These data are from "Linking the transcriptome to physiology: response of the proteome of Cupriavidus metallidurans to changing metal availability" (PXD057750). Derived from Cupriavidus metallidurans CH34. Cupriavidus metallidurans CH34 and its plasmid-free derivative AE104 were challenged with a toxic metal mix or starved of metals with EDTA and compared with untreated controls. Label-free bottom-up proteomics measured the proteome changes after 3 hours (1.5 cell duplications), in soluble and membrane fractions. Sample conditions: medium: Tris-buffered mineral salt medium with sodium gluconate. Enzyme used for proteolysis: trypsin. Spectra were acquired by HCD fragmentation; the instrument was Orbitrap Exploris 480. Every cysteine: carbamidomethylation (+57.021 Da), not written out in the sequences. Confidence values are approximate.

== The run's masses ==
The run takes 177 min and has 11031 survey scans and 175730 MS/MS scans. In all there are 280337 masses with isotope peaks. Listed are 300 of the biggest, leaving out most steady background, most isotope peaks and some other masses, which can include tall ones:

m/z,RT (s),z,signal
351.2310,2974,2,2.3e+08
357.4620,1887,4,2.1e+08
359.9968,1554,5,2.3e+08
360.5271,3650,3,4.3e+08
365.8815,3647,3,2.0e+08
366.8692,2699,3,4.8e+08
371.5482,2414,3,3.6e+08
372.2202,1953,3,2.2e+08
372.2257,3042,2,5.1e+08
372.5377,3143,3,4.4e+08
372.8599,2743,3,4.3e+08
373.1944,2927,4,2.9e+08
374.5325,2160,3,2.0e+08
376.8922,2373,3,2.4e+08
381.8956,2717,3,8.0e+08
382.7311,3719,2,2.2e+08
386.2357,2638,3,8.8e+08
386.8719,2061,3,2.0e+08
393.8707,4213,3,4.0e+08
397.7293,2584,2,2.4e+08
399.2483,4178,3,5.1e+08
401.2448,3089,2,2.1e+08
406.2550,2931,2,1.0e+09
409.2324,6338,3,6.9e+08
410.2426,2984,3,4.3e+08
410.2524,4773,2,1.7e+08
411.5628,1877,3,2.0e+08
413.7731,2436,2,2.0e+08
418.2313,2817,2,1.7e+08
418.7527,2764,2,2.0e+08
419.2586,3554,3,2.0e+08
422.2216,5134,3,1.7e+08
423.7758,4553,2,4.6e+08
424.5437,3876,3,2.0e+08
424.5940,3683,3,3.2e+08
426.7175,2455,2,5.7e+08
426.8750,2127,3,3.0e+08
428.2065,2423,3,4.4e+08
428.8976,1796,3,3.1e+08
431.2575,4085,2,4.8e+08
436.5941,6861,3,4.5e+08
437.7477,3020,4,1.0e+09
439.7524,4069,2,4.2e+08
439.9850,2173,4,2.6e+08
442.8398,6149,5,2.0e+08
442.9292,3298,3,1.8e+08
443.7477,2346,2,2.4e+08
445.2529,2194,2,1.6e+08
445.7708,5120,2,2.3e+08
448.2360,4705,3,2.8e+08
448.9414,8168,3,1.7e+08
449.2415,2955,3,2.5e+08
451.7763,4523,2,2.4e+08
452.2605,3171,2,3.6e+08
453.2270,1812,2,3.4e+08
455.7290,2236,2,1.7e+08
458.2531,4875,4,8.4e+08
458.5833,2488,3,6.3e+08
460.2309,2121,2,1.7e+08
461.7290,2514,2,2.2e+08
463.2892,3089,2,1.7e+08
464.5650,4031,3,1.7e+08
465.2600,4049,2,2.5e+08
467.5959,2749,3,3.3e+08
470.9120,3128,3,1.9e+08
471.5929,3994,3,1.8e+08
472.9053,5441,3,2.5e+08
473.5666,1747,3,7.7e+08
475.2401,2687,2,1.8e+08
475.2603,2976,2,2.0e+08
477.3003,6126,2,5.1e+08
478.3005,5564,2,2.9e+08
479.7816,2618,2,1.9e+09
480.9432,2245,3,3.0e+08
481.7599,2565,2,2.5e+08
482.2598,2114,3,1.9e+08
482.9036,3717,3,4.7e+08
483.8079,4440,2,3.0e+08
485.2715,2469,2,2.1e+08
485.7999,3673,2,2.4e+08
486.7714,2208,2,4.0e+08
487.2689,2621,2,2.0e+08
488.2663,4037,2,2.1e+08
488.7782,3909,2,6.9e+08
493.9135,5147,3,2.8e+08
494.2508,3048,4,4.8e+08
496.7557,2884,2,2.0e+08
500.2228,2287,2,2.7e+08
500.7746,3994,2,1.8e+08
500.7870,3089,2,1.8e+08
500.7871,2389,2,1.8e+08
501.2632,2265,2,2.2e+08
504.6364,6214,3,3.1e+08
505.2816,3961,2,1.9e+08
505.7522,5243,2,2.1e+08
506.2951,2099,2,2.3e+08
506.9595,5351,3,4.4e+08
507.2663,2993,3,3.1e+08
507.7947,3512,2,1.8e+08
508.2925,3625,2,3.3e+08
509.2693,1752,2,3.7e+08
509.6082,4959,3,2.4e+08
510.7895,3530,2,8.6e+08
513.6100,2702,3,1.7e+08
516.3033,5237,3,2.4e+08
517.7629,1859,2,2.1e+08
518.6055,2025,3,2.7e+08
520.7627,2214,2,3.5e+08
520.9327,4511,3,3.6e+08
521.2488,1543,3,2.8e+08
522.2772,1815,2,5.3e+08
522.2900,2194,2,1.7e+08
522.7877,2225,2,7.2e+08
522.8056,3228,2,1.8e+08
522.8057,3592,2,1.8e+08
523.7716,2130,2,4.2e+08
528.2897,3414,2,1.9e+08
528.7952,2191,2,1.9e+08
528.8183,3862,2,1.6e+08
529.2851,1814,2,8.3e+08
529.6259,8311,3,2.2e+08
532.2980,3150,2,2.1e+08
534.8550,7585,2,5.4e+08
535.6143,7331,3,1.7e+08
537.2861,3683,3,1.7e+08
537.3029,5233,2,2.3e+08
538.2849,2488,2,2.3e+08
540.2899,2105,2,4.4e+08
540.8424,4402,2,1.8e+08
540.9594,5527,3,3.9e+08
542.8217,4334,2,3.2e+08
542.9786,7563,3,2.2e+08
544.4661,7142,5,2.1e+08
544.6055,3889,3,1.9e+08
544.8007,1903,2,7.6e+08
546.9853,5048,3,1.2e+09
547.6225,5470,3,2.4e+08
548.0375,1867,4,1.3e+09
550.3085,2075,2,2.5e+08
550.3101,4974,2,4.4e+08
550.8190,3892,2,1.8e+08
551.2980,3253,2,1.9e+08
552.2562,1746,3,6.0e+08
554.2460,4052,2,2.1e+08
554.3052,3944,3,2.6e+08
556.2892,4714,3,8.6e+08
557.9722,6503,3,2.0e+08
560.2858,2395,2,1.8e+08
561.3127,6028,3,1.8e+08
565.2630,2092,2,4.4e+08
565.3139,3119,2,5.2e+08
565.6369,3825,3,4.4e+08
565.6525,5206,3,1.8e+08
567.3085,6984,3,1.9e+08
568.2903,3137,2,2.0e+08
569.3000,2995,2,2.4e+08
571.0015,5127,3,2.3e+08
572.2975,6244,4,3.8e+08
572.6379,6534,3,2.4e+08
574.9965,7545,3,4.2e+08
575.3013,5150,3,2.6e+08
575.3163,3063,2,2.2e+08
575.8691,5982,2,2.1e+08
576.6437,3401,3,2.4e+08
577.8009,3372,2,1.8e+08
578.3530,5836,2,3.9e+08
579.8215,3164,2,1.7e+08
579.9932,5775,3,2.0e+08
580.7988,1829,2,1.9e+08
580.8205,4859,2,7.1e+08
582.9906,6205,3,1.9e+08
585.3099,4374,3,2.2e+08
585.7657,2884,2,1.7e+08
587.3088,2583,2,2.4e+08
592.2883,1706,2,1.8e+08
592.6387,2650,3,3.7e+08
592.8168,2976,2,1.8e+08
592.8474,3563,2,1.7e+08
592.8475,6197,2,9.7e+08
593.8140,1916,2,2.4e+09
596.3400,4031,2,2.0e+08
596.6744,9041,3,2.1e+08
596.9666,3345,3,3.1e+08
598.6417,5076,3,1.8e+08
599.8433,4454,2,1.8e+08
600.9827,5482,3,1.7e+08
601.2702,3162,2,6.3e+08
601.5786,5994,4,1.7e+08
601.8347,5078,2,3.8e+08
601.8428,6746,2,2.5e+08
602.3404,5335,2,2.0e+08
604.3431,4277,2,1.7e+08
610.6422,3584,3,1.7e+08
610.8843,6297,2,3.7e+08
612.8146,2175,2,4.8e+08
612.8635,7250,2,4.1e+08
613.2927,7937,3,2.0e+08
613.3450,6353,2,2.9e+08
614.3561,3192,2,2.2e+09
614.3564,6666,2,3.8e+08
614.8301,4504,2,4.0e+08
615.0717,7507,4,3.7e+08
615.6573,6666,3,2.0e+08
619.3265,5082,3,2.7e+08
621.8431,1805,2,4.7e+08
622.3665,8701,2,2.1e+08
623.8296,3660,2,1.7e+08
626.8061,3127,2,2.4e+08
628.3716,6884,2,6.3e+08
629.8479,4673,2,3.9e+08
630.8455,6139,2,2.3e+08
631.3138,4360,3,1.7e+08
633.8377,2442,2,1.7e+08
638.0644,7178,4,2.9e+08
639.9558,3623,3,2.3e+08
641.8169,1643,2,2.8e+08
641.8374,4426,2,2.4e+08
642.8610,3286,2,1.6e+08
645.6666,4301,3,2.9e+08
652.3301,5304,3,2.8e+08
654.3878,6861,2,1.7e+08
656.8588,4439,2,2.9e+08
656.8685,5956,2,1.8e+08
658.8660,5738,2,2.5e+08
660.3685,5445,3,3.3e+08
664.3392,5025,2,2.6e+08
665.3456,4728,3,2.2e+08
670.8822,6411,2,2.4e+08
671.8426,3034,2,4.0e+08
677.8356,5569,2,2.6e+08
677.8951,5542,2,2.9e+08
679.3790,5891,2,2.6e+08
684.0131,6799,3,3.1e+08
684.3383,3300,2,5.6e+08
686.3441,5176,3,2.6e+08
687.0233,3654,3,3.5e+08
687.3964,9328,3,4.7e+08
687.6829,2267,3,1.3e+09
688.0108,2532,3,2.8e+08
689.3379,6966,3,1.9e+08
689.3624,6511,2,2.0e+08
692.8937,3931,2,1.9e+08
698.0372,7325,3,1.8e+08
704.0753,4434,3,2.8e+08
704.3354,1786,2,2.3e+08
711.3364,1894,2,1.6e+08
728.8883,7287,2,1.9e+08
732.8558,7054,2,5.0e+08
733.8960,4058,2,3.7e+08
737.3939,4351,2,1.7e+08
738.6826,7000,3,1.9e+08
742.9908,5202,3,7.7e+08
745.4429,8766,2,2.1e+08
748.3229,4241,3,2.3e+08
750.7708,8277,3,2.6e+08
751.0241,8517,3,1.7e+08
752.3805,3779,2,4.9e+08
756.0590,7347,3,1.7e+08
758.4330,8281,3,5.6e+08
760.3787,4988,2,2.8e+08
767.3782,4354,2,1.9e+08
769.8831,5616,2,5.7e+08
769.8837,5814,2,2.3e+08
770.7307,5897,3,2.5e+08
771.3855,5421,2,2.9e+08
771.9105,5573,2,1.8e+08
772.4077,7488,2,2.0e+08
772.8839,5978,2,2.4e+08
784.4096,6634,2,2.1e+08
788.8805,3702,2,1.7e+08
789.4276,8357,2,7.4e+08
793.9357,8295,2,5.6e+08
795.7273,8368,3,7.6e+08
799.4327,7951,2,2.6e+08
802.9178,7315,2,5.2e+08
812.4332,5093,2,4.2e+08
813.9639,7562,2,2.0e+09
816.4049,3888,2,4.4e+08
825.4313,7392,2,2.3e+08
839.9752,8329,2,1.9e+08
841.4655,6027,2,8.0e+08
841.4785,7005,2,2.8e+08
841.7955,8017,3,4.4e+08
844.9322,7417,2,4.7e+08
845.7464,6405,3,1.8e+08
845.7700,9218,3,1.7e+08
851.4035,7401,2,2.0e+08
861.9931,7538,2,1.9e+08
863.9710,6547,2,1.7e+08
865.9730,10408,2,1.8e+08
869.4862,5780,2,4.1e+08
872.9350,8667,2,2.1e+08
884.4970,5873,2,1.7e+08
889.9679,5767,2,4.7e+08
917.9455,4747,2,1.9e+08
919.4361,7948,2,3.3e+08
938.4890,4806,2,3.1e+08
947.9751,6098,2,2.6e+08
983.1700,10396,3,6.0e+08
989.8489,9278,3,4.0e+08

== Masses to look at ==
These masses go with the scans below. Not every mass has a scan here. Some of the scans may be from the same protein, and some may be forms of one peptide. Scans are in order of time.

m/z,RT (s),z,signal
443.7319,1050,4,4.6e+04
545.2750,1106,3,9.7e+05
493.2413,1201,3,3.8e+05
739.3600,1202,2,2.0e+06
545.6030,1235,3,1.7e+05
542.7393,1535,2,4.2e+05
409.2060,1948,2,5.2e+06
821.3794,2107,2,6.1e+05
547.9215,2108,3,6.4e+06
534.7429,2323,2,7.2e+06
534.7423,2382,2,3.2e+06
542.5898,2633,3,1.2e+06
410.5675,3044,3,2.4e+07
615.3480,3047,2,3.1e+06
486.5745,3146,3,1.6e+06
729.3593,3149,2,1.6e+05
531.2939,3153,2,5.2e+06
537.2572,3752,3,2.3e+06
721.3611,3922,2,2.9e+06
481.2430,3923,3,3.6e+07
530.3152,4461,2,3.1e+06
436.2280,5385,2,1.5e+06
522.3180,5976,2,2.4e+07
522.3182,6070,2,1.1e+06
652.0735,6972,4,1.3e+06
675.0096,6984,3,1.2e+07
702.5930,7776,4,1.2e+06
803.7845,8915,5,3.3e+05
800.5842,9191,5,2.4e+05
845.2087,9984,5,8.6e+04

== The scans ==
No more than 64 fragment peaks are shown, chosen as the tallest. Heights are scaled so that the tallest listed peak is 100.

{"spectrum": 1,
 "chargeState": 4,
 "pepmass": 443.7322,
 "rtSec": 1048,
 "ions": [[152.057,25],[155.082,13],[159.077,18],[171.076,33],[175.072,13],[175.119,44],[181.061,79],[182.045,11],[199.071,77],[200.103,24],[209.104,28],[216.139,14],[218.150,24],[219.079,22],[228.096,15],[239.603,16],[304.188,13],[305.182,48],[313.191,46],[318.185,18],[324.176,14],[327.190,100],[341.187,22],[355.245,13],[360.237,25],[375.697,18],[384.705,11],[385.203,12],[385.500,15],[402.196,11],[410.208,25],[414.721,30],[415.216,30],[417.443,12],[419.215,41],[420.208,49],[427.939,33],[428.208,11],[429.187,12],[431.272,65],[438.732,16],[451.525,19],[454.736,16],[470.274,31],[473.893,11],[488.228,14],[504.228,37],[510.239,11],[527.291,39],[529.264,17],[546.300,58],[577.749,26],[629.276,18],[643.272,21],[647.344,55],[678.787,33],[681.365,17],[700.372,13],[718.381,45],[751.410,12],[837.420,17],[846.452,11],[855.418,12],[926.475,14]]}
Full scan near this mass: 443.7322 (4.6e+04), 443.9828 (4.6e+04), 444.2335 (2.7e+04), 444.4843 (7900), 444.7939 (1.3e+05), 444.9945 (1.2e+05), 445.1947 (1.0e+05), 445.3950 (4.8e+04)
Interpreted peaks: 175.119 = y1+; 360.237 = y3+; 431.272 = y4+; 216.139 = y4++; 546.300 = y5+; 647.344 = y6+; 324.176 = y6++; 718.381 = y7+; 846.452 = y8+; 355.245 = b3+; 470.274 = b4+; 527.291 = b5+; 681.365 = b7+; 341.187 = b7++; 384.705 = b8++; 855.418 = b9+; 926.475 = b10+; 529.264 = y5-NH3+; 700.372 = y7-H2O+; 414.721 = y8-H2O++; 415.216 = y8-NH3++; 375.697 = b8-H2O++; 837.420 = b9-H2O+; 419.215 = b9-H2O++; 454.736 = b10-H2O++
Likeliest peptide: RVVDGT[Dehydrated]ASSAQATDAGKR
Assignment confidence: 0.80
Other contenders: nothing close

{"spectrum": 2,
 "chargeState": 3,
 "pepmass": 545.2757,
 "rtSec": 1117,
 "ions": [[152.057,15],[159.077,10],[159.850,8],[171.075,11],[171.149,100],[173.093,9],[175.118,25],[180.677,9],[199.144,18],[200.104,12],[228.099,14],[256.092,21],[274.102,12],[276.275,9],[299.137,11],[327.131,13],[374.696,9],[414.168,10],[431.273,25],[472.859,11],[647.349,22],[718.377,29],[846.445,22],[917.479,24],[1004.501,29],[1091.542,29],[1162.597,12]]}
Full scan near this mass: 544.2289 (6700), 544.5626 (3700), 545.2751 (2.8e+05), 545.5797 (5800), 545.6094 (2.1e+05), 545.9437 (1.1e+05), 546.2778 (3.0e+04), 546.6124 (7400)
Interpreted peaks: 175.118 = y1+; 431.273 = y4+; 647.349 = y6+; 718.377 = y7+; 846.445 = y8+; 917.479 = y9+; 1004.501 = y10+; 1091.542 = y11+; 1162.597 = y12+; 199.144 = b2+; 171.149 = a2+; 159.077 = int(GT); 173.093 = int(TA); 200.104 = int(AQ); 256.092 = int(DGT-H2O); 274.102 = int(DGT)
Likeliest peptide: VVDGTASSAQATDAGKR
Assignment confidence: 0.99
Other contenders: nothing close

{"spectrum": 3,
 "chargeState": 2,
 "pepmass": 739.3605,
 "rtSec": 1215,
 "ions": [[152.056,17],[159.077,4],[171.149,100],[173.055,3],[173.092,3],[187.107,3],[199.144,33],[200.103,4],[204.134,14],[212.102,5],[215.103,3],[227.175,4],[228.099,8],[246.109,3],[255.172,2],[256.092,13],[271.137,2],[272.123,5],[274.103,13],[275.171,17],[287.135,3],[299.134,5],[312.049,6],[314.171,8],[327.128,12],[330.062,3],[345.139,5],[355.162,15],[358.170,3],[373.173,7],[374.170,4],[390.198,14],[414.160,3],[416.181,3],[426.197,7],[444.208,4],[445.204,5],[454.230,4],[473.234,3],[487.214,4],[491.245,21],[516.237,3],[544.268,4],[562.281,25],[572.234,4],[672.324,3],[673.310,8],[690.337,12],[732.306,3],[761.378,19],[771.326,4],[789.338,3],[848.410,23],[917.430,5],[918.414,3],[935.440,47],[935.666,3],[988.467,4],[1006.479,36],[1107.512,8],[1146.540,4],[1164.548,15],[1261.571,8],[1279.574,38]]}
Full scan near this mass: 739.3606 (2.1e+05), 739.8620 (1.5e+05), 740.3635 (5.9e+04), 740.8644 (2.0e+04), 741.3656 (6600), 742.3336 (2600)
Relative to scan 2, the neutral mass is about 156.10 Da lighter. Shared peaks include that scan's b2+. Shifted by that mass: that scan's y4+ to 275.171 (y3+ here), y6+ to 491.245 (y5+ here), y7+ to 562.281 (y6+ here), y8+ to 690.337 (y7+ here), y9+ to 761.378 (y8+ here).
Interpreted peaks: 204.134 = y2+; 275.171 = y3+; 390.198 = y4+; 491.245 = y5+; 562.281 = y6+; 690.337 = y7+; 761.378 = y8+; 848.410 = y9+; 935.440 = y10+; 1006.479 = y11+; 1164.548 = y13+; 1279.574 = y14+; 199.144 = b2+; 314.171 = b3+; 187.107 = y2-NH3+; 373.173 = y4-NH3+; 473.234 = y5-H2O+; 544.268 = y6-H2O+; 672.324 = y7-H2O+; 673.310 = y7-NH3+; 917.430 = y10-H2O+; 918.414 = y10-NH3+; 988.467 = y11-H2O+; 1146.540 = y13-H2O+; 1261.571 = y14-H2O+; 454.230 = b5-H2O+; 171.149 = a2+; 159.077 = int(GT); 173.055 = int(DG); 173.092 = int(TA); 200.103 = int(AQ); 215.103 = int(VD); 228.099 = int(ASS-H2O); 246.109 = int(ASS); 256.092 = int(DGT-H2O); 271.137 = int(AQA); 272.123 = int(VDG); 274.103 = int(DGT); 287.135 = int(SAQ); 345.139 = int(DGTA); 358.170 = int(SAQA); 374.170 = int(SSAQ)
Likeliest peptide: VVDGTASSAQATDAGK
Assignment confidence: 0.99
Other contenders: nothing close

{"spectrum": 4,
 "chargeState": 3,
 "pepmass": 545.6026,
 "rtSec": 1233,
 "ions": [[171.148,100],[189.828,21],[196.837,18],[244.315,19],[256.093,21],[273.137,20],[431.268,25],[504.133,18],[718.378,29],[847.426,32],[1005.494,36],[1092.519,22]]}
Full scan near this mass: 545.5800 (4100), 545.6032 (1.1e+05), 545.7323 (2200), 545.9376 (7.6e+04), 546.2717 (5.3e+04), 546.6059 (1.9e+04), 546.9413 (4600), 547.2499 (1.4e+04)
Relative to scan 2, the neutral mass is about 0.98 Da heavier. Recurring here: scan 2's y4+ and y7+. Shifted by that mass: that scan's y8+ to 847.426, y10+ to 1005.494, y11+ to 1092.519.
Interpreted peaks: 431.268 = y4+; 718.378 = y7+; 847.426 = y8+; 1005.494 = y10+; 1092.519 = y11+; 171.148 = a2+
Likeliest peptide: VVDGTASSAQ[Deamidated]ATDAGKR
Assignment confidence: 0.90
Other contenders: nothing close

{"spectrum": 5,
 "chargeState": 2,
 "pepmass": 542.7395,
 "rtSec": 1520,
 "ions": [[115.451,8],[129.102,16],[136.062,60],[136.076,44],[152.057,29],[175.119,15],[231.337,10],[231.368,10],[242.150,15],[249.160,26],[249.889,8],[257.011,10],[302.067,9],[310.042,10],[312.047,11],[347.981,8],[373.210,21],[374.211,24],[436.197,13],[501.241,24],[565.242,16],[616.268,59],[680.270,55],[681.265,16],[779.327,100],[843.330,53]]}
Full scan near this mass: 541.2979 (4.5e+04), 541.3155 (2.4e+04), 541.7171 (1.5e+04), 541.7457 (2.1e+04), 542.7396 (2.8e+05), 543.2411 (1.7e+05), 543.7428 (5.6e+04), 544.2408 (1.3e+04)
Interpreted peaks: 175.119 = y1+; 436.197 = y3+; 565.242 = y4+; 680.270 = y5+; 843.330 = y6+; 242.150 = b3+; 501.241 = y4-CH4SO+; 616.268 = y5-CH4SO+; 136.076 = Imm-Y
Likeliest peptide: GAIYDEM[Oxidation]NR
Assignment confidence: 0.99
Other contenders: nothing close

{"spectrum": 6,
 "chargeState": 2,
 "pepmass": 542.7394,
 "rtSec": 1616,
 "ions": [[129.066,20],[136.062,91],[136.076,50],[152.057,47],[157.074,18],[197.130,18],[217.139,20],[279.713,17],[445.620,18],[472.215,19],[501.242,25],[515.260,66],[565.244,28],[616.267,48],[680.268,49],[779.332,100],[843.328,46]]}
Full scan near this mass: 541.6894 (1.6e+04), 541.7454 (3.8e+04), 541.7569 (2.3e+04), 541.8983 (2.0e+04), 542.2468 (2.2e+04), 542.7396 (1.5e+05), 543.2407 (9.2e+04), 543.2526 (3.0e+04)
The same precursor as scan 5, but 2 min later. Recurring here: scan 5's y4+, y5+ and y6+.
Interpreted peaks: 565.244 = y4+; 680.268 = y5+; 843.328 = y6+; 129.066 = b2+; 501.242 = y4-CH4SO+; 616.267 = y5-CH4SO+; 779.332 = y6-CH4SO+; 136.076 = Imm-Y
Likeliest peptide: GAIYDEM[Oxidation]NR
Assignment confidence: 0.99
Other contenders: nothing close

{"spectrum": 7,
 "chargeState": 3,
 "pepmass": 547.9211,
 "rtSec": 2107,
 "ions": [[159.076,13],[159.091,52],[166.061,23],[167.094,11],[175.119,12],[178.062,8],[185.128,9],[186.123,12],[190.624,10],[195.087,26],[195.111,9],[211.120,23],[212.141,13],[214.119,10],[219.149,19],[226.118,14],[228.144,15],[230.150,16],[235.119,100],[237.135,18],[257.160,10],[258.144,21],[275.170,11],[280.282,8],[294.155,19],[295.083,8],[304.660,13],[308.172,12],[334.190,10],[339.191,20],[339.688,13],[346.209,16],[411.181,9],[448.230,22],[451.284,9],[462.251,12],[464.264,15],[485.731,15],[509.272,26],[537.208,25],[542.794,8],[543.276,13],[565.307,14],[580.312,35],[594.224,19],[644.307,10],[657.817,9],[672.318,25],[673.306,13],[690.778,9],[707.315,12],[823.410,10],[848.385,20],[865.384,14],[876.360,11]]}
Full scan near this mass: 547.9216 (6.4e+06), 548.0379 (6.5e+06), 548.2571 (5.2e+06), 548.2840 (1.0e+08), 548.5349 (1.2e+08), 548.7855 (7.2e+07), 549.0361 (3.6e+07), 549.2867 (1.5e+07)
Interpreted peaks: 275.170 = y2+; 346.209 = y3+; 509.272 = y4+; 580.312 = y5+; 823.410 = y7+; 485.731 = y8++; 228.144 = b2+; 543.276 = b5+; 672.318 = b6+; 876.360 = b8+; 257.160 = y2-H2O+; 258.144 = y2-NH3+; 211.120 = b2-NH3+; 308.172 = b3-NH3+; 159.091 = Imm-W
Likeliest peptide: ARPM[Oxidation]AEM[Oxidation]GWAYAQK
Assignment confidence: 0.99
Other contenders: nothing close

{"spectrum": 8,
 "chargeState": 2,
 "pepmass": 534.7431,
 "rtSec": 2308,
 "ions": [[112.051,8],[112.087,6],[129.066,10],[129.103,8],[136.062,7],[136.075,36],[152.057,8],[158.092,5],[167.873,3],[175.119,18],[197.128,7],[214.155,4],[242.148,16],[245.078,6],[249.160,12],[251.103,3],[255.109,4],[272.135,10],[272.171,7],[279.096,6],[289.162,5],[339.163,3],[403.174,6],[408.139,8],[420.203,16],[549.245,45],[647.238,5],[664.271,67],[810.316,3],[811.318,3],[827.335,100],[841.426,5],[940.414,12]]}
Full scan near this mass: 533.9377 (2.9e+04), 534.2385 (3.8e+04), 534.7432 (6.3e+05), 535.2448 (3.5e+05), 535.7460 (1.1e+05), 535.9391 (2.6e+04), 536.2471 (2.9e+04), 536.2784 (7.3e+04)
Relative to scan 6, the neutral mass is about 15.99 Da lighter. Recurring here: scan 6's b2+. Moved by the same mass: that scan's y4+ to 549.245, y5+ to 664.271, y6+ to 827.335.
Interpreted peaks: 175.119 = y1+; 289.162 = y2+; 420.203 = y3+; 549.245 = y4+; 664.271 = y5+; 827.335 = y6+; 940.414 = y7+; 129.066 = b2+; 242.148 = b3+; 158.092 = y1-NH3+; 272.135 = y2-NH3+; 403.174 = y3-NH3+; 647.238 = y5-NH3+; 810.316 = y6-NH3+; 214.155 = a3+; 245.078 = int(DE); 251.103 = int(YD-CO); 279.096 = int(YD); 408.139 = int(YDE); 112.087 = Imm-R-NH3; 136.075 = Imm-Y; 811.318 = y6-NH3+ isotope
Likeliest peptide: GAIYDEMNR
Assignment confidence: 0.99
Other contenders: nothing close

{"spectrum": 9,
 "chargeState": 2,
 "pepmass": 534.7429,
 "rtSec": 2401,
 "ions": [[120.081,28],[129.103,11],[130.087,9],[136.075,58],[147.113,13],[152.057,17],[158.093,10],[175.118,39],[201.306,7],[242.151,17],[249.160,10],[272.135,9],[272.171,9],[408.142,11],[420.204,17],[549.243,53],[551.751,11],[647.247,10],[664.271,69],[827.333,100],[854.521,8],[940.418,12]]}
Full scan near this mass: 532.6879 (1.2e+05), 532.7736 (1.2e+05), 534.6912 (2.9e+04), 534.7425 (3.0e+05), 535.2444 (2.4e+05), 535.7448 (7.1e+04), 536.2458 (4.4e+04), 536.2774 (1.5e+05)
The same precursor as scan 8, but 2 min later. Recurring here: that scan's b3+, y1+, y3+, y4+, y5+, y6+ and y7+.
Interpreted peaks: 175.118 = y1+; 420.204 = y3+; 549.243 = y4+; 664.271 = y5+; 827.333 = y6+; 940.418 = y7+; 242.151 = b3+; 158.093 = y1-NH3+; 272.135 = y2-NH3+; 647.247 = y5-NH3+; 408.142 = int(YDE); 136.075 = Imm-Y
Likeliest peptide: GAIYDEMNR
Assignment confidence: 0.99
Other contenders: nothing close

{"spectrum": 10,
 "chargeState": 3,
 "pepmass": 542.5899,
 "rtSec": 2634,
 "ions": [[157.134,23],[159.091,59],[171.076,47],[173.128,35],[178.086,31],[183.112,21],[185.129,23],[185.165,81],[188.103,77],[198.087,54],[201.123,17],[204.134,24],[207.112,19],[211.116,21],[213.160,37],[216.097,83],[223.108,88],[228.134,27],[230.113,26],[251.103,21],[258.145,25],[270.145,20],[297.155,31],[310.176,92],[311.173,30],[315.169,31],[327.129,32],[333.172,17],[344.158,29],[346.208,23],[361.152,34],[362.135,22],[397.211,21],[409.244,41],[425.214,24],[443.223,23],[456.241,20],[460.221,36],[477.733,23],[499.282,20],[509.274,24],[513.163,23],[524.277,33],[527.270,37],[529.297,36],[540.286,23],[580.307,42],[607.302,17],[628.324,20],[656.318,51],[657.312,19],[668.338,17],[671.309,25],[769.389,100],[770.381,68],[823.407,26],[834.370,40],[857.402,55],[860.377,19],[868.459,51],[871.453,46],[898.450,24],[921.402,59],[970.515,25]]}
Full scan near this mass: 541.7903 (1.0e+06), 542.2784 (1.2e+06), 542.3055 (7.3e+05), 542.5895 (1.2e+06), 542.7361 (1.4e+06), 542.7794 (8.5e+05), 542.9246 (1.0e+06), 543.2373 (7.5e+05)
Relative to scan 7, the neutral mass is about 15.99 Da lighter. The peaks in common include that scan's y3+, y4+, y5+ and y7+. Shifted by that mass: that scan's b5+ to 527.270, b6+ to 656.318, b8+ to 860.377.
Interpreted peaks: 346.208 = y3+; 509.274 = y4+; 580.307 = y5+; 823.407 = y7+; 456.241 = b4+; 527.270 = b5+; 656.318 = b6+; 860.377 = b8+; 258.145 = y2-NH3+; 211.116 = b2-NH3+; 499.282 = a5+; 628.324 = a6+; 159.091 = Imm-W
Likeliest peptide: ARPMAEM[Oxidation]GWAYAQK
Assignment confidence: 0.99
Other contenders: nothing close
Likely co-fragmented peptide: YSYM[Oxidation]DVYK, 2+, precursor 542.74. Ions: 251.103 = b2+; 310.176 = y2+; 409.244 = y3+; 671.309 = y5+; 834.370 = y6+; 921.402 = y7+

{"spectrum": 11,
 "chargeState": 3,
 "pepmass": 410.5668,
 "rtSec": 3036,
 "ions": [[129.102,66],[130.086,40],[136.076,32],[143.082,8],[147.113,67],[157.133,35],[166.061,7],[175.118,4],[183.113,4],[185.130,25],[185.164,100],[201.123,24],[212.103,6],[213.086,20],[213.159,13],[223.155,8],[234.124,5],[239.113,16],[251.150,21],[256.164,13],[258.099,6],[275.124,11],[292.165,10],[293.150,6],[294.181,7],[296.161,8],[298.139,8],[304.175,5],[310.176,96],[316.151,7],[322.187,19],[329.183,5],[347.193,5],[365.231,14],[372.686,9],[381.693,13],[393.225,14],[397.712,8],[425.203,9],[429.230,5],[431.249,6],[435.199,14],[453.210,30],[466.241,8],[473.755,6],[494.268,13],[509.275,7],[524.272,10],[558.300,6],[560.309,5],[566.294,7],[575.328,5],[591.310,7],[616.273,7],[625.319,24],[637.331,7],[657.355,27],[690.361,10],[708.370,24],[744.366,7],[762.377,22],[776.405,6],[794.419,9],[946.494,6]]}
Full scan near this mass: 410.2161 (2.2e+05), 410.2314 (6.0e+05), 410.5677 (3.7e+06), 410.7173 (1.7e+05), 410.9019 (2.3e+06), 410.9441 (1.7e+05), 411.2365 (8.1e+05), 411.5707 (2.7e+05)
Interpreted peaks: 147.113 = y1+; 310.176 = y2+; 425.203 = y3+; 524.272 = y4+; 625.319 = y5+; 762.377 = y6+; 381.693 = y6++; 946.494 = y8+; 473.755 = y8++; 509.275 = y9++; 213.159 = b2+; 129.102 = y1-H2O+; 130.086 = y1-NH3+; 292.165 = y2-H2O+; 293.150 = y2-NH3+; 744.366 = y6-H2O+; 372.686 = y6-H2O++; 429.230 = y7-H2O++; 185.164 = a2+; 143.082 = int(AA); 157.133 = int(IA-CO); 183.113 = int(TV-H2O); 185.130 = int(IA); 201.123 = int(TV); 223.155 = int(LH-CO); 239.113 = int(HT); 251.150 = int(LH); 256.164 = int(IAA); 298.139 = int(TVD-H2O); 316.151 = int(TVD); 322.187 = int(ALH); 393.225 = int(AALH); 453.210 = int(HTVD); 136.076 = Imm-Y
Likeliest peptide: VIAALHTVDYK
Assignment confidence: 0.99
Other contenders: nothing close

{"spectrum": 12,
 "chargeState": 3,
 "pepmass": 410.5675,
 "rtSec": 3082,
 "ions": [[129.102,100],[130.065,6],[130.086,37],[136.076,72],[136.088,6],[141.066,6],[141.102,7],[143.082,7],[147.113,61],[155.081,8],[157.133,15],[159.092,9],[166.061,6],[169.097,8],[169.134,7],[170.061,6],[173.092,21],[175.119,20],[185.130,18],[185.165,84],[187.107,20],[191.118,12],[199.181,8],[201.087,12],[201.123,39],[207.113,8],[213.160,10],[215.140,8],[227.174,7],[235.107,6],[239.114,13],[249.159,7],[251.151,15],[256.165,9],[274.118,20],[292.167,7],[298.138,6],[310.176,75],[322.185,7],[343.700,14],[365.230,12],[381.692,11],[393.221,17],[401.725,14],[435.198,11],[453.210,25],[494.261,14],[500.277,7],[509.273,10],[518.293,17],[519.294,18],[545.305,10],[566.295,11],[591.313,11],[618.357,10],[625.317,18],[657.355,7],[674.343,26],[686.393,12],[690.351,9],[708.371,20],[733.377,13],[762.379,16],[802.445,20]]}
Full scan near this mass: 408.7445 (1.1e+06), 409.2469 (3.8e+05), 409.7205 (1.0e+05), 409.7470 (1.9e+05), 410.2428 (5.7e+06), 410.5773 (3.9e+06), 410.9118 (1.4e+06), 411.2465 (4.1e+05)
The same precursor as scan 11. The peaks in common include scan 11's b2+, y1+, y2+, y5+, y6+, y6++ and y9++.
Interpreted peaks: 147.113 = y1+; 310.176 = y2+; 625.317 = y5+; 762.379 = y6+; 381.692 = y6++; 509.273 = y9++; 213.160 = b2+; 129.102 = y1-H2O+; 130.086 = y1-NH3+; 292.167 = y2-H2O+; 185.165 = a2+; 256.165 = int(IAA); 322.185 = int(ALH); 393.221 = int(AALH); 453.210 = int(HTVD); 136.076 = Imm-Y
Likeliest peptide: VIAALHTVDYK
Assignment confidence: 0.99
Other contenders: nothing close

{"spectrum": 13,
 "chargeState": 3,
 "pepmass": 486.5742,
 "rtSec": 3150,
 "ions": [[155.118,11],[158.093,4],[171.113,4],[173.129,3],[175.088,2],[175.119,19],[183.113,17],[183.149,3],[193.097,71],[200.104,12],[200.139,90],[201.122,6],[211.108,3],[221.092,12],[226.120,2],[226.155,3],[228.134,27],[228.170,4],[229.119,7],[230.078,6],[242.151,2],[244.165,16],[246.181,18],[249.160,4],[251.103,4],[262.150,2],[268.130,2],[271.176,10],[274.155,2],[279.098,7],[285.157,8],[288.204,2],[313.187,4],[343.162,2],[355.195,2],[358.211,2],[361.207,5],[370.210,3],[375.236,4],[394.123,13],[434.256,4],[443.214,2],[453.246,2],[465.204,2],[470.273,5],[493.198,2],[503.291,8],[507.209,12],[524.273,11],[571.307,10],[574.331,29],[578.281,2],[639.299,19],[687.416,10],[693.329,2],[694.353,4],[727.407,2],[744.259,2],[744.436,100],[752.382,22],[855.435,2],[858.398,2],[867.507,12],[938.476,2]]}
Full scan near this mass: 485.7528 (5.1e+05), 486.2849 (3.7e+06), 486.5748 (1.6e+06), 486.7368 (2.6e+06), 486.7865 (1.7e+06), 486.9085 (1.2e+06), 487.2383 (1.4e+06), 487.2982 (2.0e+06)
Interpreted peaks: 244.165 = y2+; 571.307 = y5+; 855.435 = y7+; 229.119 = b2+; 343.162 = b3+; 226.155 = y2-H2O+; 355.195 = y3-H2O+; 938.476 = y8-CH4SO+; 211.108 = b2-H2O+; 201.122 = a2+
Likeliest peptide: LDNLM[Oxidation]FHPTEPK
Assignment confidence: 0.90
Other contenders: nothing close

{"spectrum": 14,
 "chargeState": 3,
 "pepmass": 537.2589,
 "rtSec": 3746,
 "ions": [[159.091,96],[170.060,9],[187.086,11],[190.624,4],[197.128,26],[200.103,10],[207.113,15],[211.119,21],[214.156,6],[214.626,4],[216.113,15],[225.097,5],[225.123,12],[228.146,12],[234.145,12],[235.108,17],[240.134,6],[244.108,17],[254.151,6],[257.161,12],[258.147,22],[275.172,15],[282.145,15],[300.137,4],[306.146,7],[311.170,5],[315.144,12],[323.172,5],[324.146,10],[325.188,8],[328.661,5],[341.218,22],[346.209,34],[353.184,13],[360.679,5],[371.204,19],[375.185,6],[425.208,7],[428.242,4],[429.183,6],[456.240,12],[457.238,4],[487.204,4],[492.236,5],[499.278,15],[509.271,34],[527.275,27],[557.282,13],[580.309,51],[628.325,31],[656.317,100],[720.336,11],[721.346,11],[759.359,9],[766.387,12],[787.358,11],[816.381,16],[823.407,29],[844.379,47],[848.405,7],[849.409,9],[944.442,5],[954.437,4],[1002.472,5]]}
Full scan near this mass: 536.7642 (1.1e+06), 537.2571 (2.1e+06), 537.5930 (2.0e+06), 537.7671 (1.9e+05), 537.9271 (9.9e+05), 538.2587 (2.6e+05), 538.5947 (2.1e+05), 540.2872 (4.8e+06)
Compared with scan 10, the neutral mass is about 15.99 Da lighter. The peaks in common include that scan's b4+, b5+, b6+, y3+, y4+, y5+ and y7+. Moved by the same mass: scan 10's b8+ to 844.379.
Interpreted peaks: 275.172 = y2+; 346.209 = y3+; 509.271 = y4+; 580.309 = y5+; 766.387 = y6+; 823.407 = y7+; 228.146 = b2+; 456.240 = b4+; 527.275 = b5+; 656.317 = b6+; 328.661 = b6++; 787.358 = b7+; 844.379 = b8+; 257.161 = y2-H2O+; 258.147 = y2-NH3+; 282.145 = y5-NH3++; 375.185 = y6-NH3++; 211.119 = b2-NH3+; 428.242 = a4+; 499.278 = a5+; 628.325 = a6+; 759.359 = a7+; 816.381 = a8+; 200.103 = int(AQ); 207.113 = int(AY-CO); 216.113 = int(GW-CO); 235.108 = int(AY); 244.108 = int(GW); 300.137 = int(PMA); 306.146 = int(AYA); 315.144 = int(GWA); 429.183 = int(PMAE); 159.091 = Imm-W
Likeliest peptide: ARPMAEMGWAYAQK
Assignment confidence: 0.99
Other contenders: nothing close

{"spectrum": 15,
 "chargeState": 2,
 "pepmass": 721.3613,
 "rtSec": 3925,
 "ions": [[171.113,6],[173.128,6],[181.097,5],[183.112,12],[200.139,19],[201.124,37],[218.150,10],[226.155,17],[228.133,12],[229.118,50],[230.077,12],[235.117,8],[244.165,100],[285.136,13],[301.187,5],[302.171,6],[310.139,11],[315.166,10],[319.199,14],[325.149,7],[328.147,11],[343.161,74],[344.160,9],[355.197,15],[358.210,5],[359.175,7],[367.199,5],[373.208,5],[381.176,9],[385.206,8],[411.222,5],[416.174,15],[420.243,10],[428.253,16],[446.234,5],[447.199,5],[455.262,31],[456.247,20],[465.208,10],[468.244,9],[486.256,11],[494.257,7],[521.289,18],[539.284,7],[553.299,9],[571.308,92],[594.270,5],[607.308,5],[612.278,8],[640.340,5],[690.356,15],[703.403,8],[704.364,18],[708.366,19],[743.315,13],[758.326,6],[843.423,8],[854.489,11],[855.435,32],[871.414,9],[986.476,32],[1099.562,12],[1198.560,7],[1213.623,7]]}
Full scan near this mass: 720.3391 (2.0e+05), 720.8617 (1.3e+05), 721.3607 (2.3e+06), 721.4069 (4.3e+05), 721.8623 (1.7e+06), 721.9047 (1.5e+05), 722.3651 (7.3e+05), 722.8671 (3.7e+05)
Relative to scan 13, this peptide measures about 15.99 Da lighter. The peaks in common include scan 13's b2+, b3+, y2+, y5+ and y7+.
Interpreted peaks: 244.165 = y2+; 373.208 = y3+; 571.308 = y5+; 708.366 = y6+; 855.435 = y7+; 986.476 = y8+; 1099.562 = y9+; 607.308 = y10++; 229.118 = b2+; 343.161 = b3+; 456.247 = b4+; 871.414 = b7+; 1198.560 = b10+; 226.155 = y2-H2O+; 355.197 = y3-H2O+; 553.299 = y5-H2O+; 690.356 = y6-H2O+; 325.149 = b3-H2O+; 201.124 = a2+; 315.166 = a3+; 428.253 = a4+; 843.423 = a7+; 200.139 = int(NL-CO); 228.133 = int(NL); 230.077 = int(DN); 235.117 = int(HP); 285.136 = int(FH); 359.175 = int(NLM); 416.174 = int(MFH); 465.208 = int(HPTE)
Likeliest peptide: LDNLMFHPTEPK
Assignment confidence: 0.99
Other contenders: nothing close

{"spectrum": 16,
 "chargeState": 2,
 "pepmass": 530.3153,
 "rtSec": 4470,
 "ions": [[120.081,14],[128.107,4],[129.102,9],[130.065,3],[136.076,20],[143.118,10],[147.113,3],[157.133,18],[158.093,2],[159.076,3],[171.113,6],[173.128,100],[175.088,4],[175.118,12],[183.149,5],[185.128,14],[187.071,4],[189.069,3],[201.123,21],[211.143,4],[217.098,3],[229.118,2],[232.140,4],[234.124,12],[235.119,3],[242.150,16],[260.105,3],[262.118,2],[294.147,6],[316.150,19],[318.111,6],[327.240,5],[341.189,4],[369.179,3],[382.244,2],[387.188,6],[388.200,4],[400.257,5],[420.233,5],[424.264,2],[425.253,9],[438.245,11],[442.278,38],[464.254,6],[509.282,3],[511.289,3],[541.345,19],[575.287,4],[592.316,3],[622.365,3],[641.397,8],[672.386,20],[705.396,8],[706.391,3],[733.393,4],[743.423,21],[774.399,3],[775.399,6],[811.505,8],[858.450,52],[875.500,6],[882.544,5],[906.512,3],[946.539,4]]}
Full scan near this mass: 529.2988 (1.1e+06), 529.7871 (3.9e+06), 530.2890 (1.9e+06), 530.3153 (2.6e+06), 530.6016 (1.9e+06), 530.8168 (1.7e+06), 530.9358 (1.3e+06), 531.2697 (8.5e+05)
Interpreted peaks: 147.113 = y1+; 294.147 = y2+; 464.254 = y4+; 592.316 = y5+; 705.396 = y6+; 875.500 = y8+; 946.539 = y9+; 185.128 = b2+; 242.150 = b3+; 129.102 = y1-H2O+; 400.257 = y4-CH4SO+; 575.287 = y5-NH3+; 641.397 = y6-CH4SO+; 811.505 = y8-CH4SO+; 882.544 = y9-CH4SO+; 157.133 = a2+
Likeliest peptide: IAGILQGIM[Oxidation]K
Assignment confidence: 0.90
Other contenders: nothing close
Likely co-fragmented peptide: SIDAMVPIGR, 2+, precursor 529.79. Ions: 175.118 = y1+; 201.123 = b2+; 232.140 = y2+; 316.150 = b3+; 387.188 = b4+; 442.278 = y4+; 541.345 = y5+; 672.386 = y6+; 743.423 = y7+; 858.450 = y8+

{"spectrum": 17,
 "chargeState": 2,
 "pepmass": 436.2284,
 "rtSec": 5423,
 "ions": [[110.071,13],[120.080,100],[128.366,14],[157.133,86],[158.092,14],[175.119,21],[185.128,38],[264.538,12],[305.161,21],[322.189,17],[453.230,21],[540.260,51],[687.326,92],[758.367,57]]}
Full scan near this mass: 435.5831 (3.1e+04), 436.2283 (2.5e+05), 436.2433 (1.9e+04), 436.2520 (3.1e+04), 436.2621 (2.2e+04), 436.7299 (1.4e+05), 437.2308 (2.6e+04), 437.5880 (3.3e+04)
Interpreted peaks: 175.119 = y1+; 322.189 = y2+; 453.230 = y3+; 540.260 = y4+; 687.326 = y5+; 758.367 = y6+; 185.128 = b2+; 158.092 = y1-NH3+; 305.161 = y2-NH3+; 157.133 = a2+; 120.080 = Imm-F
Likeliest peptide: LAFSMFR
Assignment confidence: 0.99
Other contenders: nothing close

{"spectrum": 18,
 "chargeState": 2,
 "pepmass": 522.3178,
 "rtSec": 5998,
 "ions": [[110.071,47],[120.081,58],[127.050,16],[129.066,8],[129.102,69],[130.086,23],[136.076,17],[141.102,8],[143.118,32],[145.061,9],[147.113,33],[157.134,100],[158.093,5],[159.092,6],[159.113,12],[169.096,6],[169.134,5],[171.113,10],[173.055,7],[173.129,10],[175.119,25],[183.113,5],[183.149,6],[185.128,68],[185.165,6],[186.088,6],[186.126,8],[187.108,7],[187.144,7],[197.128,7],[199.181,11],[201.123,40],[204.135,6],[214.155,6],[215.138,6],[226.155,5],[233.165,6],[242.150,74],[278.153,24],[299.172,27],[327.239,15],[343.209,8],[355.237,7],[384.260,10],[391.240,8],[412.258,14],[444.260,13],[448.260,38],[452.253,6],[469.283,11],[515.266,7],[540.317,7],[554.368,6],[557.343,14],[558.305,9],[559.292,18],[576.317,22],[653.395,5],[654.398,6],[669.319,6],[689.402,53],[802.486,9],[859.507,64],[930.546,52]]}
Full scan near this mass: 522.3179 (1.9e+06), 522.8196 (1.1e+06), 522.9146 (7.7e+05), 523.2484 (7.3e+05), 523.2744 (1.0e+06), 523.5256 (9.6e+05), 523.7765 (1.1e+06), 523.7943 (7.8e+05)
Against scan 16, the neutral mass is about 15.99 Da lighter. Recurring here: scan 16's b2+, b3+ and y1+. Moved by the same mass: that scan's y2+ to 278.153, y4+ to 448.260, y5+ to 576.317, y6+ to 689.402, y8+ to 859.507.
Interpreted peaks: 147.113 = y1+; 278.153 = y2+; 391.240 = y3+; 448.260 = y4+; 576.317 = y5+; 689.402 = y6+; 802.486 = y7+; 859.507 = y8+; 930.546 = y9+; 185.128 = b2+; 242.150 = b3+; 355.237 = b4+; 653.395 = b7+; 129.102 = y1-H2O+; 130.086 = y1-NH3+; 559.292 = y5-NH3+; 157.134 = a2+; 214.155 = a3+; 327.239 = a4+; 129.066 = int(AG); 143.118 = int(GI-CO); 158.093 = int(QG-CO); 171.113 = int(GI); 186.088 = int(QG); 299.172 = int(LQG); 412.258 = int(GILQ)
Likeliest peptide: IAGILQGIMK
Assignment confidence: 0.99
Other contenders: nothing close

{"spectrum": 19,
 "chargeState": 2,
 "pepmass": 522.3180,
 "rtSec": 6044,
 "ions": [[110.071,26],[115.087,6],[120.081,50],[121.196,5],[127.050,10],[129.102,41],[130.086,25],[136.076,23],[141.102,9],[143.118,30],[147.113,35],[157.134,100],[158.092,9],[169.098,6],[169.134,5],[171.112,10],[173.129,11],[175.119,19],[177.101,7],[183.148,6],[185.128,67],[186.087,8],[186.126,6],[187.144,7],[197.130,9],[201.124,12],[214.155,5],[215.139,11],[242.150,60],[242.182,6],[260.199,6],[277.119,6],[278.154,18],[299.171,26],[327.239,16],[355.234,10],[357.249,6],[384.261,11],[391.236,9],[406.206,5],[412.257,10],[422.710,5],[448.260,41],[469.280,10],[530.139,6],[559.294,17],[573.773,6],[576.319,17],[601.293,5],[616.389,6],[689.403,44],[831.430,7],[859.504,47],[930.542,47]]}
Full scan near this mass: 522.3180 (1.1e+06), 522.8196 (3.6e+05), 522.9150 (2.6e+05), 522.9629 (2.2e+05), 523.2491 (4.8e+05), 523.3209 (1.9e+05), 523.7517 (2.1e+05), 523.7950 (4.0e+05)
The same precursor as scan 18. Shared peaks include that scan's y1+, y2+, y3+, y4+, y5+, y6+, y8+ and y9+.
Interpreted peaks: 147.113 = y1+; 278.154 = y2+; 391.236 = y3+; 448.260 = y4+; 576.319 = y5+; 689.403 = y6+; 859.504 = y8+; 930.542 = y9+; 185.128 = b2+; 242.150 = b3+; 355.234 = b4+; 129.102 = y1-H2O+; 130.086 = y1-NH3+; 559.294 = y5-NH3+; 157.134 = a2+; 214.155 = a3+; 327.239 = a4+; 143.118 = int(GI-CO); 158.092 = int(QG-CO); 171.112 = int(GI); 186.087 = int(QG); 299.171 = int(LQG); 412.257 = int(GILQ)
Likeliest peptide: IAGILQGIMK
Assignment confidence: 0.99
Other contenders: nothing close

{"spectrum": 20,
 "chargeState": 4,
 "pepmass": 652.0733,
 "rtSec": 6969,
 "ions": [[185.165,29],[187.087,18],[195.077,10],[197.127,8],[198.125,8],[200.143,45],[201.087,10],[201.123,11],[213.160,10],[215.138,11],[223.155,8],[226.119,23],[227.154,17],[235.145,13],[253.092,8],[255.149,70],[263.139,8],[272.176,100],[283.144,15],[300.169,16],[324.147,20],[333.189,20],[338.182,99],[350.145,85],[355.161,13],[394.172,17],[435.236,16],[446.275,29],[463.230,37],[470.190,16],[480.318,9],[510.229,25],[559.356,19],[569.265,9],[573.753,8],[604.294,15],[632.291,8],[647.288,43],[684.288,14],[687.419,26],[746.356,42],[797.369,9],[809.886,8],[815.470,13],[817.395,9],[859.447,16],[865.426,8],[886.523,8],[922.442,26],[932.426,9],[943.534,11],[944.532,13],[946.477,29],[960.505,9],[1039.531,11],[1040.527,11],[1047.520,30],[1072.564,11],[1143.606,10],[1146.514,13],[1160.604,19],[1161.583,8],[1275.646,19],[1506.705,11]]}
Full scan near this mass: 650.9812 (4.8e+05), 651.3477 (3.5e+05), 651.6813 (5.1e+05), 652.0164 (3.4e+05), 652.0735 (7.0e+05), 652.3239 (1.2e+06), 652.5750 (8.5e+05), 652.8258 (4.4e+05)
Interpreted peaks: 338.182 = y2+; 510.229 = y4+; 647.288 = y5+; 324.147 = y5++; 746.356 = y6+; 946.477 = y8+; 1047.520 = y9+; 1160.604 = y10+; 809.886 = y14++; 922.442 = y16++; 300.169 = b2+; 859.447 = b7+; 272.176 = a2+; 350.145 = int(PDH); 355.161 = int(PQE); 463.230 = int(LPDH); 470.190 = int(PQED)
Likeliest peptide: WLPDHIPQEDVDLTSIVHGDYR
Assignment confidence: 0.99
Other contenders: nothing close

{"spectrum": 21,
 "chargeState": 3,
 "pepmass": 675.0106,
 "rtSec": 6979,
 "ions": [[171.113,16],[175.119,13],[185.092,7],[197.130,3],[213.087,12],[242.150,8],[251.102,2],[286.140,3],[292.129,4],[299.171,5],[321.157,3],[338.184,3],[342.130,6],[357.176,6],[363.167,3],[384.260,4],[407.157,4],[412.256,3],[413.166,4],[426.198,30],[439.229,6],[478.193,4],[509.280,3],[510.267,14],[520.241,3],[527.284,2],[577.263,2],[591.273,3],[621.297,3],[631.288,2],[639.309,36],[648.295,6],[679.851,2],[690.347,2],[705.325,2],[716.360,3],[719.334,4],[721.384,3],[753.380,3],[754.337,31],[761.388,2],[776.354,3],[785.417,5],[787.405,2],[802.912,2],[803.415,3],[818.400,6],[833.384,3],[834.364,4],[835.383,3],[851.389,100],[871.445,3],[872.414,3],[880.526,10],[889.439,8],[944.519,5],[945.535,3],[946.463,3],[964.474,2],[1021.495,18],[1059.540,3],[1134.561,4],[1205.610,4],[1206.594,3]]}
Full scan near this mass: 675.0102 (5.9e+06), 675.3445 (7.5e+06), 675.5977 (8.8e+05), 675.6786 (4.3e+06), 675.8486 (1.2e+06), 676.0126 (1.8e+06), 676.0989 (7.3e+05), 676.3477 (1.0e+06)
Interpreted peaks: 175.119 = y1+; 338.184 = y2+; 439.229 = y3+; 510.267 = y4+; 639.309 = y5+; 754.337 = y6+; 851.389 = y7+; 426.198 = y7++; 964.474 = y8+; 1021.495 = y9+; 1205.610 = y11+; 171.113 = b2+; 242.150 = b3+; 299.171 = b4+; 412.256 = b5+; 527.284 = b6+; 690.347 = b7+; 818.400 = b8+; 889.439 = b9+; 1059.540 = b11+; 321.157 = y2-NH3+; 621.297 = y5-H2O+; 833.384 = y7-H2O+; 834.364 = y7-NH3+; 946.463 = y8-H2O+; 872.414 = b9-NH3+; 384.260 = a5+; 185.092 = int(PD-CO); 213.087 = int(PD); 286.140 = int(GLD); 292.129 = int(YQ); 342.130 = int(PDE); 357.176 = int(AGLD); 363.167 = int(YQA); 407.157 = int(DYQ); 413.166 = int(PDEA); 478.193 = int(DYQA); 520.241 = int(LDYQ)
Likeliest peptide: GIAGLDYQALGIPDEATYR
Assignment confidence: 0.99
Other contenders: nothing close

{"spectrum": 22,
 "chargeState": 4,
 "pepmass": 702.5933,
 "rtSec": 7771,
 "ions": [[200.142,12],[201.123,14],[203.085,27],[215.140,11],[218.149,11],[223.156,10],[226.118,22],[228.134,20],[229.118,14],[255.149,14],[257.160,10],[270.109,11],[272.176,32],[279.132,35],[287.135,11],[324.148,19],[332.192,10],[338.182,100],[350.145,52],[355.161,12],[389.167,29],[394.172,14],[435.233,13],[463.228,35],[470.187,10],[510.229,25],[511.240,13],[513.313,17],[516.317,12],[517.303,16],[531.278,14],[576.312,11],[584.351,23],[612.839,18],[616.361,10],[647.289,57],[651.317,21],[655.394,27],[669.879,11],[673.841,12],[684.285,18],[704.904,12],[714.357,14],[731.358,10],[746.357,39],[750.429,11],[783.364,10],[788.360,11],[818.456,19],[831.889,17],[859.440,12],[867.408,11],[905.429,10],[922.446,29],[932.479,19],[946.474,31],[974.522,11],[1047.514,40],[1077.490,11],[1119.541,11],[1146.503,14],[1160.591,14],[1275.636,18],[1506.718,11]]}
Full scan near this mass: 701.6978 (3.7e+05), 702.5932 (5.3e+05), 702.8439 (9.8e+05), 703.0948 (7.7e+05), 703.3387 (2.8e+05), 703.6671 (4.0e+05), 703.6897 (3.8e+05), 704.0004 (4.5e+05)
Compared with scan 20, this peptide measures about 202.08 Da heavier. Recurring here: that scan's y2+, y4+, y5+, y5++, y6+, y8+, y9+ and y16++.
Interpreted peaks: 338.182 = y2+; 510.229 = y4+; 647.289 = y5+; 324.148 = y5++; 746.357 = y6+; 859.440 = y7+; 946.474 = y8+; 1047.514 = y9+; 1275.636 = y11+; 922.446 = y16++; 203.085 = b2+; 389.167 = b3+; 350.145 = int(PDH); 355.161 = int(PQE); 463.228 = int(LPDH); 470.187 = int(PQED); 684.285 = int(PQEDVD)
Likeliest peptide: MAWLPDHIPQEDVDLTSIVHGDYR
Assignment confidence: 0.99
Other contenders: nothing close

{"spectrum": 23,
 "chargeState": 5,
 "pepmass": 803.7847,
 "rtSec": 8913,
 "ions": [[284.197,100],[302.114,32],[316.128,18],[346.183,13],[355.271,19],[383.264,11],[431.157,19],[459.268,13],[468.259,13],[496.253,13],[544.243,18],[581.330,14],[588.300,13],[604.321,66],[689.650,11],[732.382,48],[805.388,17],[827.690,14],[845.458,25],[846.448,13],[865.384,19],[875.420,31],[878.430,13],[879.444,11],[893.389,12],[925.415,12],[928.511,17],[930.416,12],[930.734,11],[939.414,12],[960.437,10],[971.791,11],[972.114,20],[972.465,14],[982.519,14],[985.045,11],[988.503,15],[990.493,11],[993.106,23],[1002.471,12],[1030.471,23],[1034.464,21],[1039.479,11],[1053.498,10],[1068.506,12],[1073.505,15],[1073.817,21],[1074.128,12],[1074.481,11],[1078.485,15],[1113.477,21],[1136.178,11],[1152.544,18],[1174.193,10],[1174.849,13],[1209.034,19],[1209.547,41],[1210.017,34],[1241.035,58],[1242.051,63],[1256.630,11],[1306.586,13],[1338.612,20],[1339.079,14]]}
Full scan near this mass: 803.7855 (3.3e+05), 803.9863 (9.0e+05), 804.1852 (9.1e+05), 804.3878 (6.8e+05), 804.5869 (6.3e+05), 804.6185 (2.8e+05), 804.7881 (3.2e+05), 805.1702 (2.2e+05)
Interpreted peaks: 604.321 = y5+; 732.382 = y6+; 845.458 = y7+; 982.519 = y8+; 960.437 = y15++; 689.650 = y16+++; 1241.035 = y20++; 827.690 = y20+++; 1030.471 = y26+++; 1073.505 = y27+++; 284.197 = b3+; 383.264 = b4+; 1209.034 = y20-CH4SO++; 355.271 = a4+; 431.157 = int(DWE); 544.243 = int(LDWE)
Likeliest peptide: VLAVLDWELSTLGHPMADFGYHCM[Oxidation]SWHIQPGQFR
Assignment confidence: 0.80
Other contenders: VLAVLDWELSTLGHPM[Oxidation]ADFGYHCMSWHIQPGQFR 0.10
Positional isomers that this scan does not fully resolve.

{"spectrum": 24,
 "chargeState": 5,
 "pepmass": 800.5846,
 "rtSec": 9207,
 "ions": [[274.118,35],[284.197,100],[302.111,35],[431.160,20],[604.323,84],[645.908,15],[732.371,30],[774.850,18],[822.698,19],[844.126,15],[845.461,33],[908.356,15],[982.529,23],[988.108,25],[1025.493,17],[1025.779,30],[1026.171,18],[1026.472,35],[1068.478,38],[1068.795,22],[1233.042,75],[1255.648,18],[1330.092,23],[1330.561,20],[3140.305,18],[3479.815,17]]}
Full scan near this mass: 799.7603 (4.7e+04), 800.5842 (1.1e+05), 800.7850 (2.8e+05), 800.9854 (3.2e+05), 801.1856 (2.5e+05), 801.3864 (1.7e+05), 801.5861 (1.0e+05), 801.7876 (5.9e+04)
Interpreted peaks: 604.323 = y5+; 732.371 = y6+; 845.461 = y7+; 982.529 = y8+; 1255.648 = y10+; 1233.042 = y20++; 1330.092 = y22++; 284.197 = b3+; 274.118 = int(SW); 431.160 = int(DWE)
Likeliest peptide: VLAVLDWELSTLGHPMADFGYHCMSWHIQPGQFR
Assignment confidence: 0.60
Other contenders: nothing close

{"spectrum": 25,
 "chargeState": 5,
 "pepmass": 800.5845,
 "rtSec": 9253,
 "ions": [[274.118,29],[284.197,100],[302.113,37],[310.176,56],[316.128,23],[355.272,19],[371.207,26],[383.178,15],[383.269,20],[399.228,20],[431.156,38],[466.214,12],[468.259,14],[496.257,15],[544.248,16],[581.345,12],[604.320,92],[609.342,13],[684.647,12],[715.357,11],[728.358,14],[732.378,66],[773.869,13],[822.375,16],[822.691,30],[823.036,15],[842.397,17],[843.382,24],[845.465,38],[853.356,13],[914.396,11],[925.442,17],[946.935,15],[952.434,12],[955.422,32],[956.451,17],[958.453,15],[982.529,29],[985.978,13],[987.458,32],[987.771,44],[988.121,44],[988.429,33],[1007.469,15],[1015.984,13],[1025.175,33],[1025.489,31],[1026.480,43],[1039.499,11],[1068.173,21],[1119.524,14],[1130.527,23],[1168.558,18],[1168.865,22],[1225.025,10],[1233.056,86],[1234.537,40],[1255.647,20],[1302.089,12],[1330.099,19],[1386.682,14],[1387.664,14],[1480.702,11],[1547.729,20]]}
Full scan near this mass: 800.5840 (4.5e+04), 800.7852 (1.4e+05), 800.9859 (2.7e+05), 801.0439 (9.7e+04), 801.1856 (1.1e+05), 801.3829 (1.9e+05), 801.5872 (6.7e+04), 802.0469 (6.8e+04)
Interpreted peaks: 604.320 = y5+; 732.378 = y6+; 845.465 = y7+; 982.529 = y8+; 1255.647 = y10+; 1386.682 = y11+; 773.869 = y12++; 842.397 = y13++; 952.434 = y15++; 1233.056 = y20++; 822.375 = y20+++; 1330.099 = y22++; 958.453 = y24+++; 1480.702 = y25++; 987.458 = y25+++; 1068.173 = y27+++; 284.197 = b3+; 383.269 = b4+; 715.357 = y6-NH3+; 355.272 = a4+; 399.228 = int(AVLD); 544.248 = int(LDWE)
Likeliest peptide: VLAVLDWELSTLGHPMADFGYHCMSWHIQPGQFR
Assignment confidence: 0.90
Other contenders: nothing close

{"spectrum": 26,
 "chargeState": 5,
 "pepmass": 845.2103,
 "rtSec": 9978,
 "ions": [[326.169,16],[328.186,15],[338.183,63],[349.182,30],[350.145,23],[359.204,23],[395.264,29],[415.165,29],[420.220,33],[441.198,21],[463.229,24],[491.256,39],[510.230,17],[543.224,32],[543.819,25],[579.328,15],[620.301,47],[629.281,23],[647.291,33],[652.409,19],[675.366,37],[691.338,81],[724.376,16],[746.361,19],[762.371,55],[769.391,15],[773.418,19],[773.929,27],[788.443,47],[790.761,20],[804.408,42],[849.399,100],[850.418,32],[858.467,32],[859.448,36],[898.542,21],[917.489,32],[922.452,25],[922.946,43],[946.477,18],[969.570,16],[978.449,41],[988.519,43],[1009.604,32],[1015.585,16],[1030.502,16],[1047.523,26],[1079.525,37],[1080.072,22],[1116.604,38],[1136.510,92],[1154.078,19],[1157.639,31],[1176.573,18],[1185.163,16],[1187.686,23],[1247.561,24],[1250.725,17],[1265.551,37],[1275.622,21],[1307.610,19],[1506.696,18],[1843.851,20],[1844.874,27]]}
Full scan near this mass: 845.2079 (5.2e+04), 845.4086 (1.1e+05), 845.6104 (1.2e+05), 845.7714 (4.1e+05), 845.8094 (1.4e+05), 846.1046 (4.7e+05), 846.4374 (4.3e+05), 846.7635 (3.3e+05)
Relative to scan 22, this peptide measures about 1414.67 Da heavier. The peaks in common include that scan's y2+, y4+, y6+, y7+, y8+, y9+, y11+ and y16++.
Interpreted peaks: 338.183 = y2+; 510.230 = y4+; 746.361 = y6+; 859.448 = y7+; 946.477 = y8+; 1047.523 = y9+; 1275.622 = y11+; 922.452 = y16++; 647.291 = b6+; 1030.502 = y9-NH3+; 629.281 = b6-H2O+; 922.946 = y16++ isotope
Likeliest peptide: LSETESIPAMDQLMAWLPDHIPQEDVDLTSIVHGDYR
Assignment confidence: 0.90
Other contenders: nothing close

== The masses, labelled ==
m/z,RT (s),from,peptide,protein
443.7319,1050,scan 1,RVVDGT[Dehydrated]ASSAQATDAGKR (uncertain),"Aminoglycoside phosphotransferase (Q1LPR8), if the peptide is right"
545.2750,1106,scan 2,VVDGTASSAQATDAGKR,Aminoglycoside phosphotransferase (Q1LPR8)
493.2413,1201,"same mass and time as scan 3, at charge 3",VVDGTASSAQATDAGK,Aminoglycoside phosphotransferase (Q1LPR8)
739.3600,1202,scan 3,VVDGTASSAQATDAGK,Aminoglycoside phosphotransferase (Q1LPR8)
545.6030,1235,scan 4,VVDGTASSAQ[Deamidated]ATDAGKR,Aminoglycoside phosphotransferase (Q1LPR8)
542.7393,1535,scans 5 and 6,GAIYDEM[Oxidation]NR,Aminoglycoside phosphotransferase (Q1LPR8)
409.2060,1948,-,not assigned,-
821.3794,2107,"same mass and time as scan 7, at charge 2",ARPM[Oxidation]AEM[Oxidation]GWAYAQK,Aminoglycoside phosphotransferase (Q1LPR8)
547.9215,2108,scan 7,ARPM[Oxidation]AEM[Oxidation]GWAYAQK,Aminoglycoside phosphotransferase (Q1LPR8)
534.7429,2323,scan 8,GAIYDEMNR,Aminoglycoside phosphotransferase (Q1LPR8)
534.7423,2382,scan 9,GAIYDEMNR,Aminoglycoside phosphotransferase (Q1LPR8)
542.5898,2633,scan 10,ARPMAEM[Oxidation]GWAYAQK,Aminoglycoside phosphotransferase (Q1LPR8)
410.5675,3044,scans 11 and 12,VIAALHTVDYK,Aminoglycoside phosphotransferase (Q1LPR8)
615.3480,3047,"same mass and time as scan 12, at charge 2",VIAALHTVDYK,Aminoglycoside phosphotransferase (Q1LPR8)
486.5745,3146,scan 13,LDNLM[Oxidation]FHPTEPK,Aminoglycoside phosphotransferase (Q1LPR8)
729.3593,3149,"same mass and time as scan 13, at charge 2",LDNLM[Oxidation]FHPTEPK,Aminoglycoside phosphotransferase (Q1LPR8)
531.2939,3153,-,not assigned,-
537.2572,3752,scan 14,ARPMAEMGWAYAQK,Aminoglycoside phosphotransferase (Q1LPR8)
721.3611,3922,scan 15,LDNLMFHPTEPK,Aminoglycoside phosphotransferase (Q1LPR8)
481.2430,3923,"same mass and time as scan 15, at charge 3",LDNLMFHPTEPK,Aminoglycoside phosphotransferase (Q1LPR8)
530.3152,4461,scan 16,IAGILQGIM[Oxidation]K,Aminoglycoside phosphotransferase (Q1LPR8)
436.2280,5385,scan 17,LAFSMFR,Aminoglycoside phosphotransferase (Q1LPR8)
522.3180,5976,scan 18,IAGILQGIMK,Aminoglycoside phosphotransferase (Q1LPR8)
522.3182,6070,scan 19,IAGILQGIMK,Aminoglycoside phosphotransferase (Q1LPR8)
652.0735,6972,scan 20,WLPDHIPQEDVDLTSIVHGDYR,Aminoglycoside phosphotransferase (Q1LPR8)
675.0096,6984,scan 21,GIAGLDYQALGIPDEATYR,Aminoglycoside phosphotransferase (Q1LPR8)
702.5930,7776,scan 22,MAWLPDHIPQEDVDLTSIVHGDYR,Aminoglycoside phosphotransferase (Q1LPR8)
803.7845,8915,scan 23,VLAVLDWELSTLGHPMADFGYHCM[Oxidation]SWHIQPGQFR (site uncertain),Aminoglycoside phosphotransferase (Q1LPR8)
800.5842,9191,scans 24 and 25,VLAVLDWELSTLGHPMADFGYHCMSWHIQPGQFR,Aminoglycoside phosphotransferase (Q1LPR8)
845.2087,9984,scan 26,LSETESIPAMDQLMAWLPDHIPQEDVDLTSIVHGDYR,Aminoglycoside phosphotransferase (Q1LPR8)

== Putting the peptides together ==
- Scans 2, 3, 4, 5, 6, 7, 8, 9, 10, 11, 12, 13, 14, 15, 16, 17, 18, 19, 20, 21, 22, 23, 25 and 26: 13 peptides of Aminoglycoside phosphotransferase (Rmet_0972, Q1LPR8). These scans cover residues 141-160, 187-288, 307-323 and 325-355 of its 358 residues. Scans 1 and 24 may belong here too.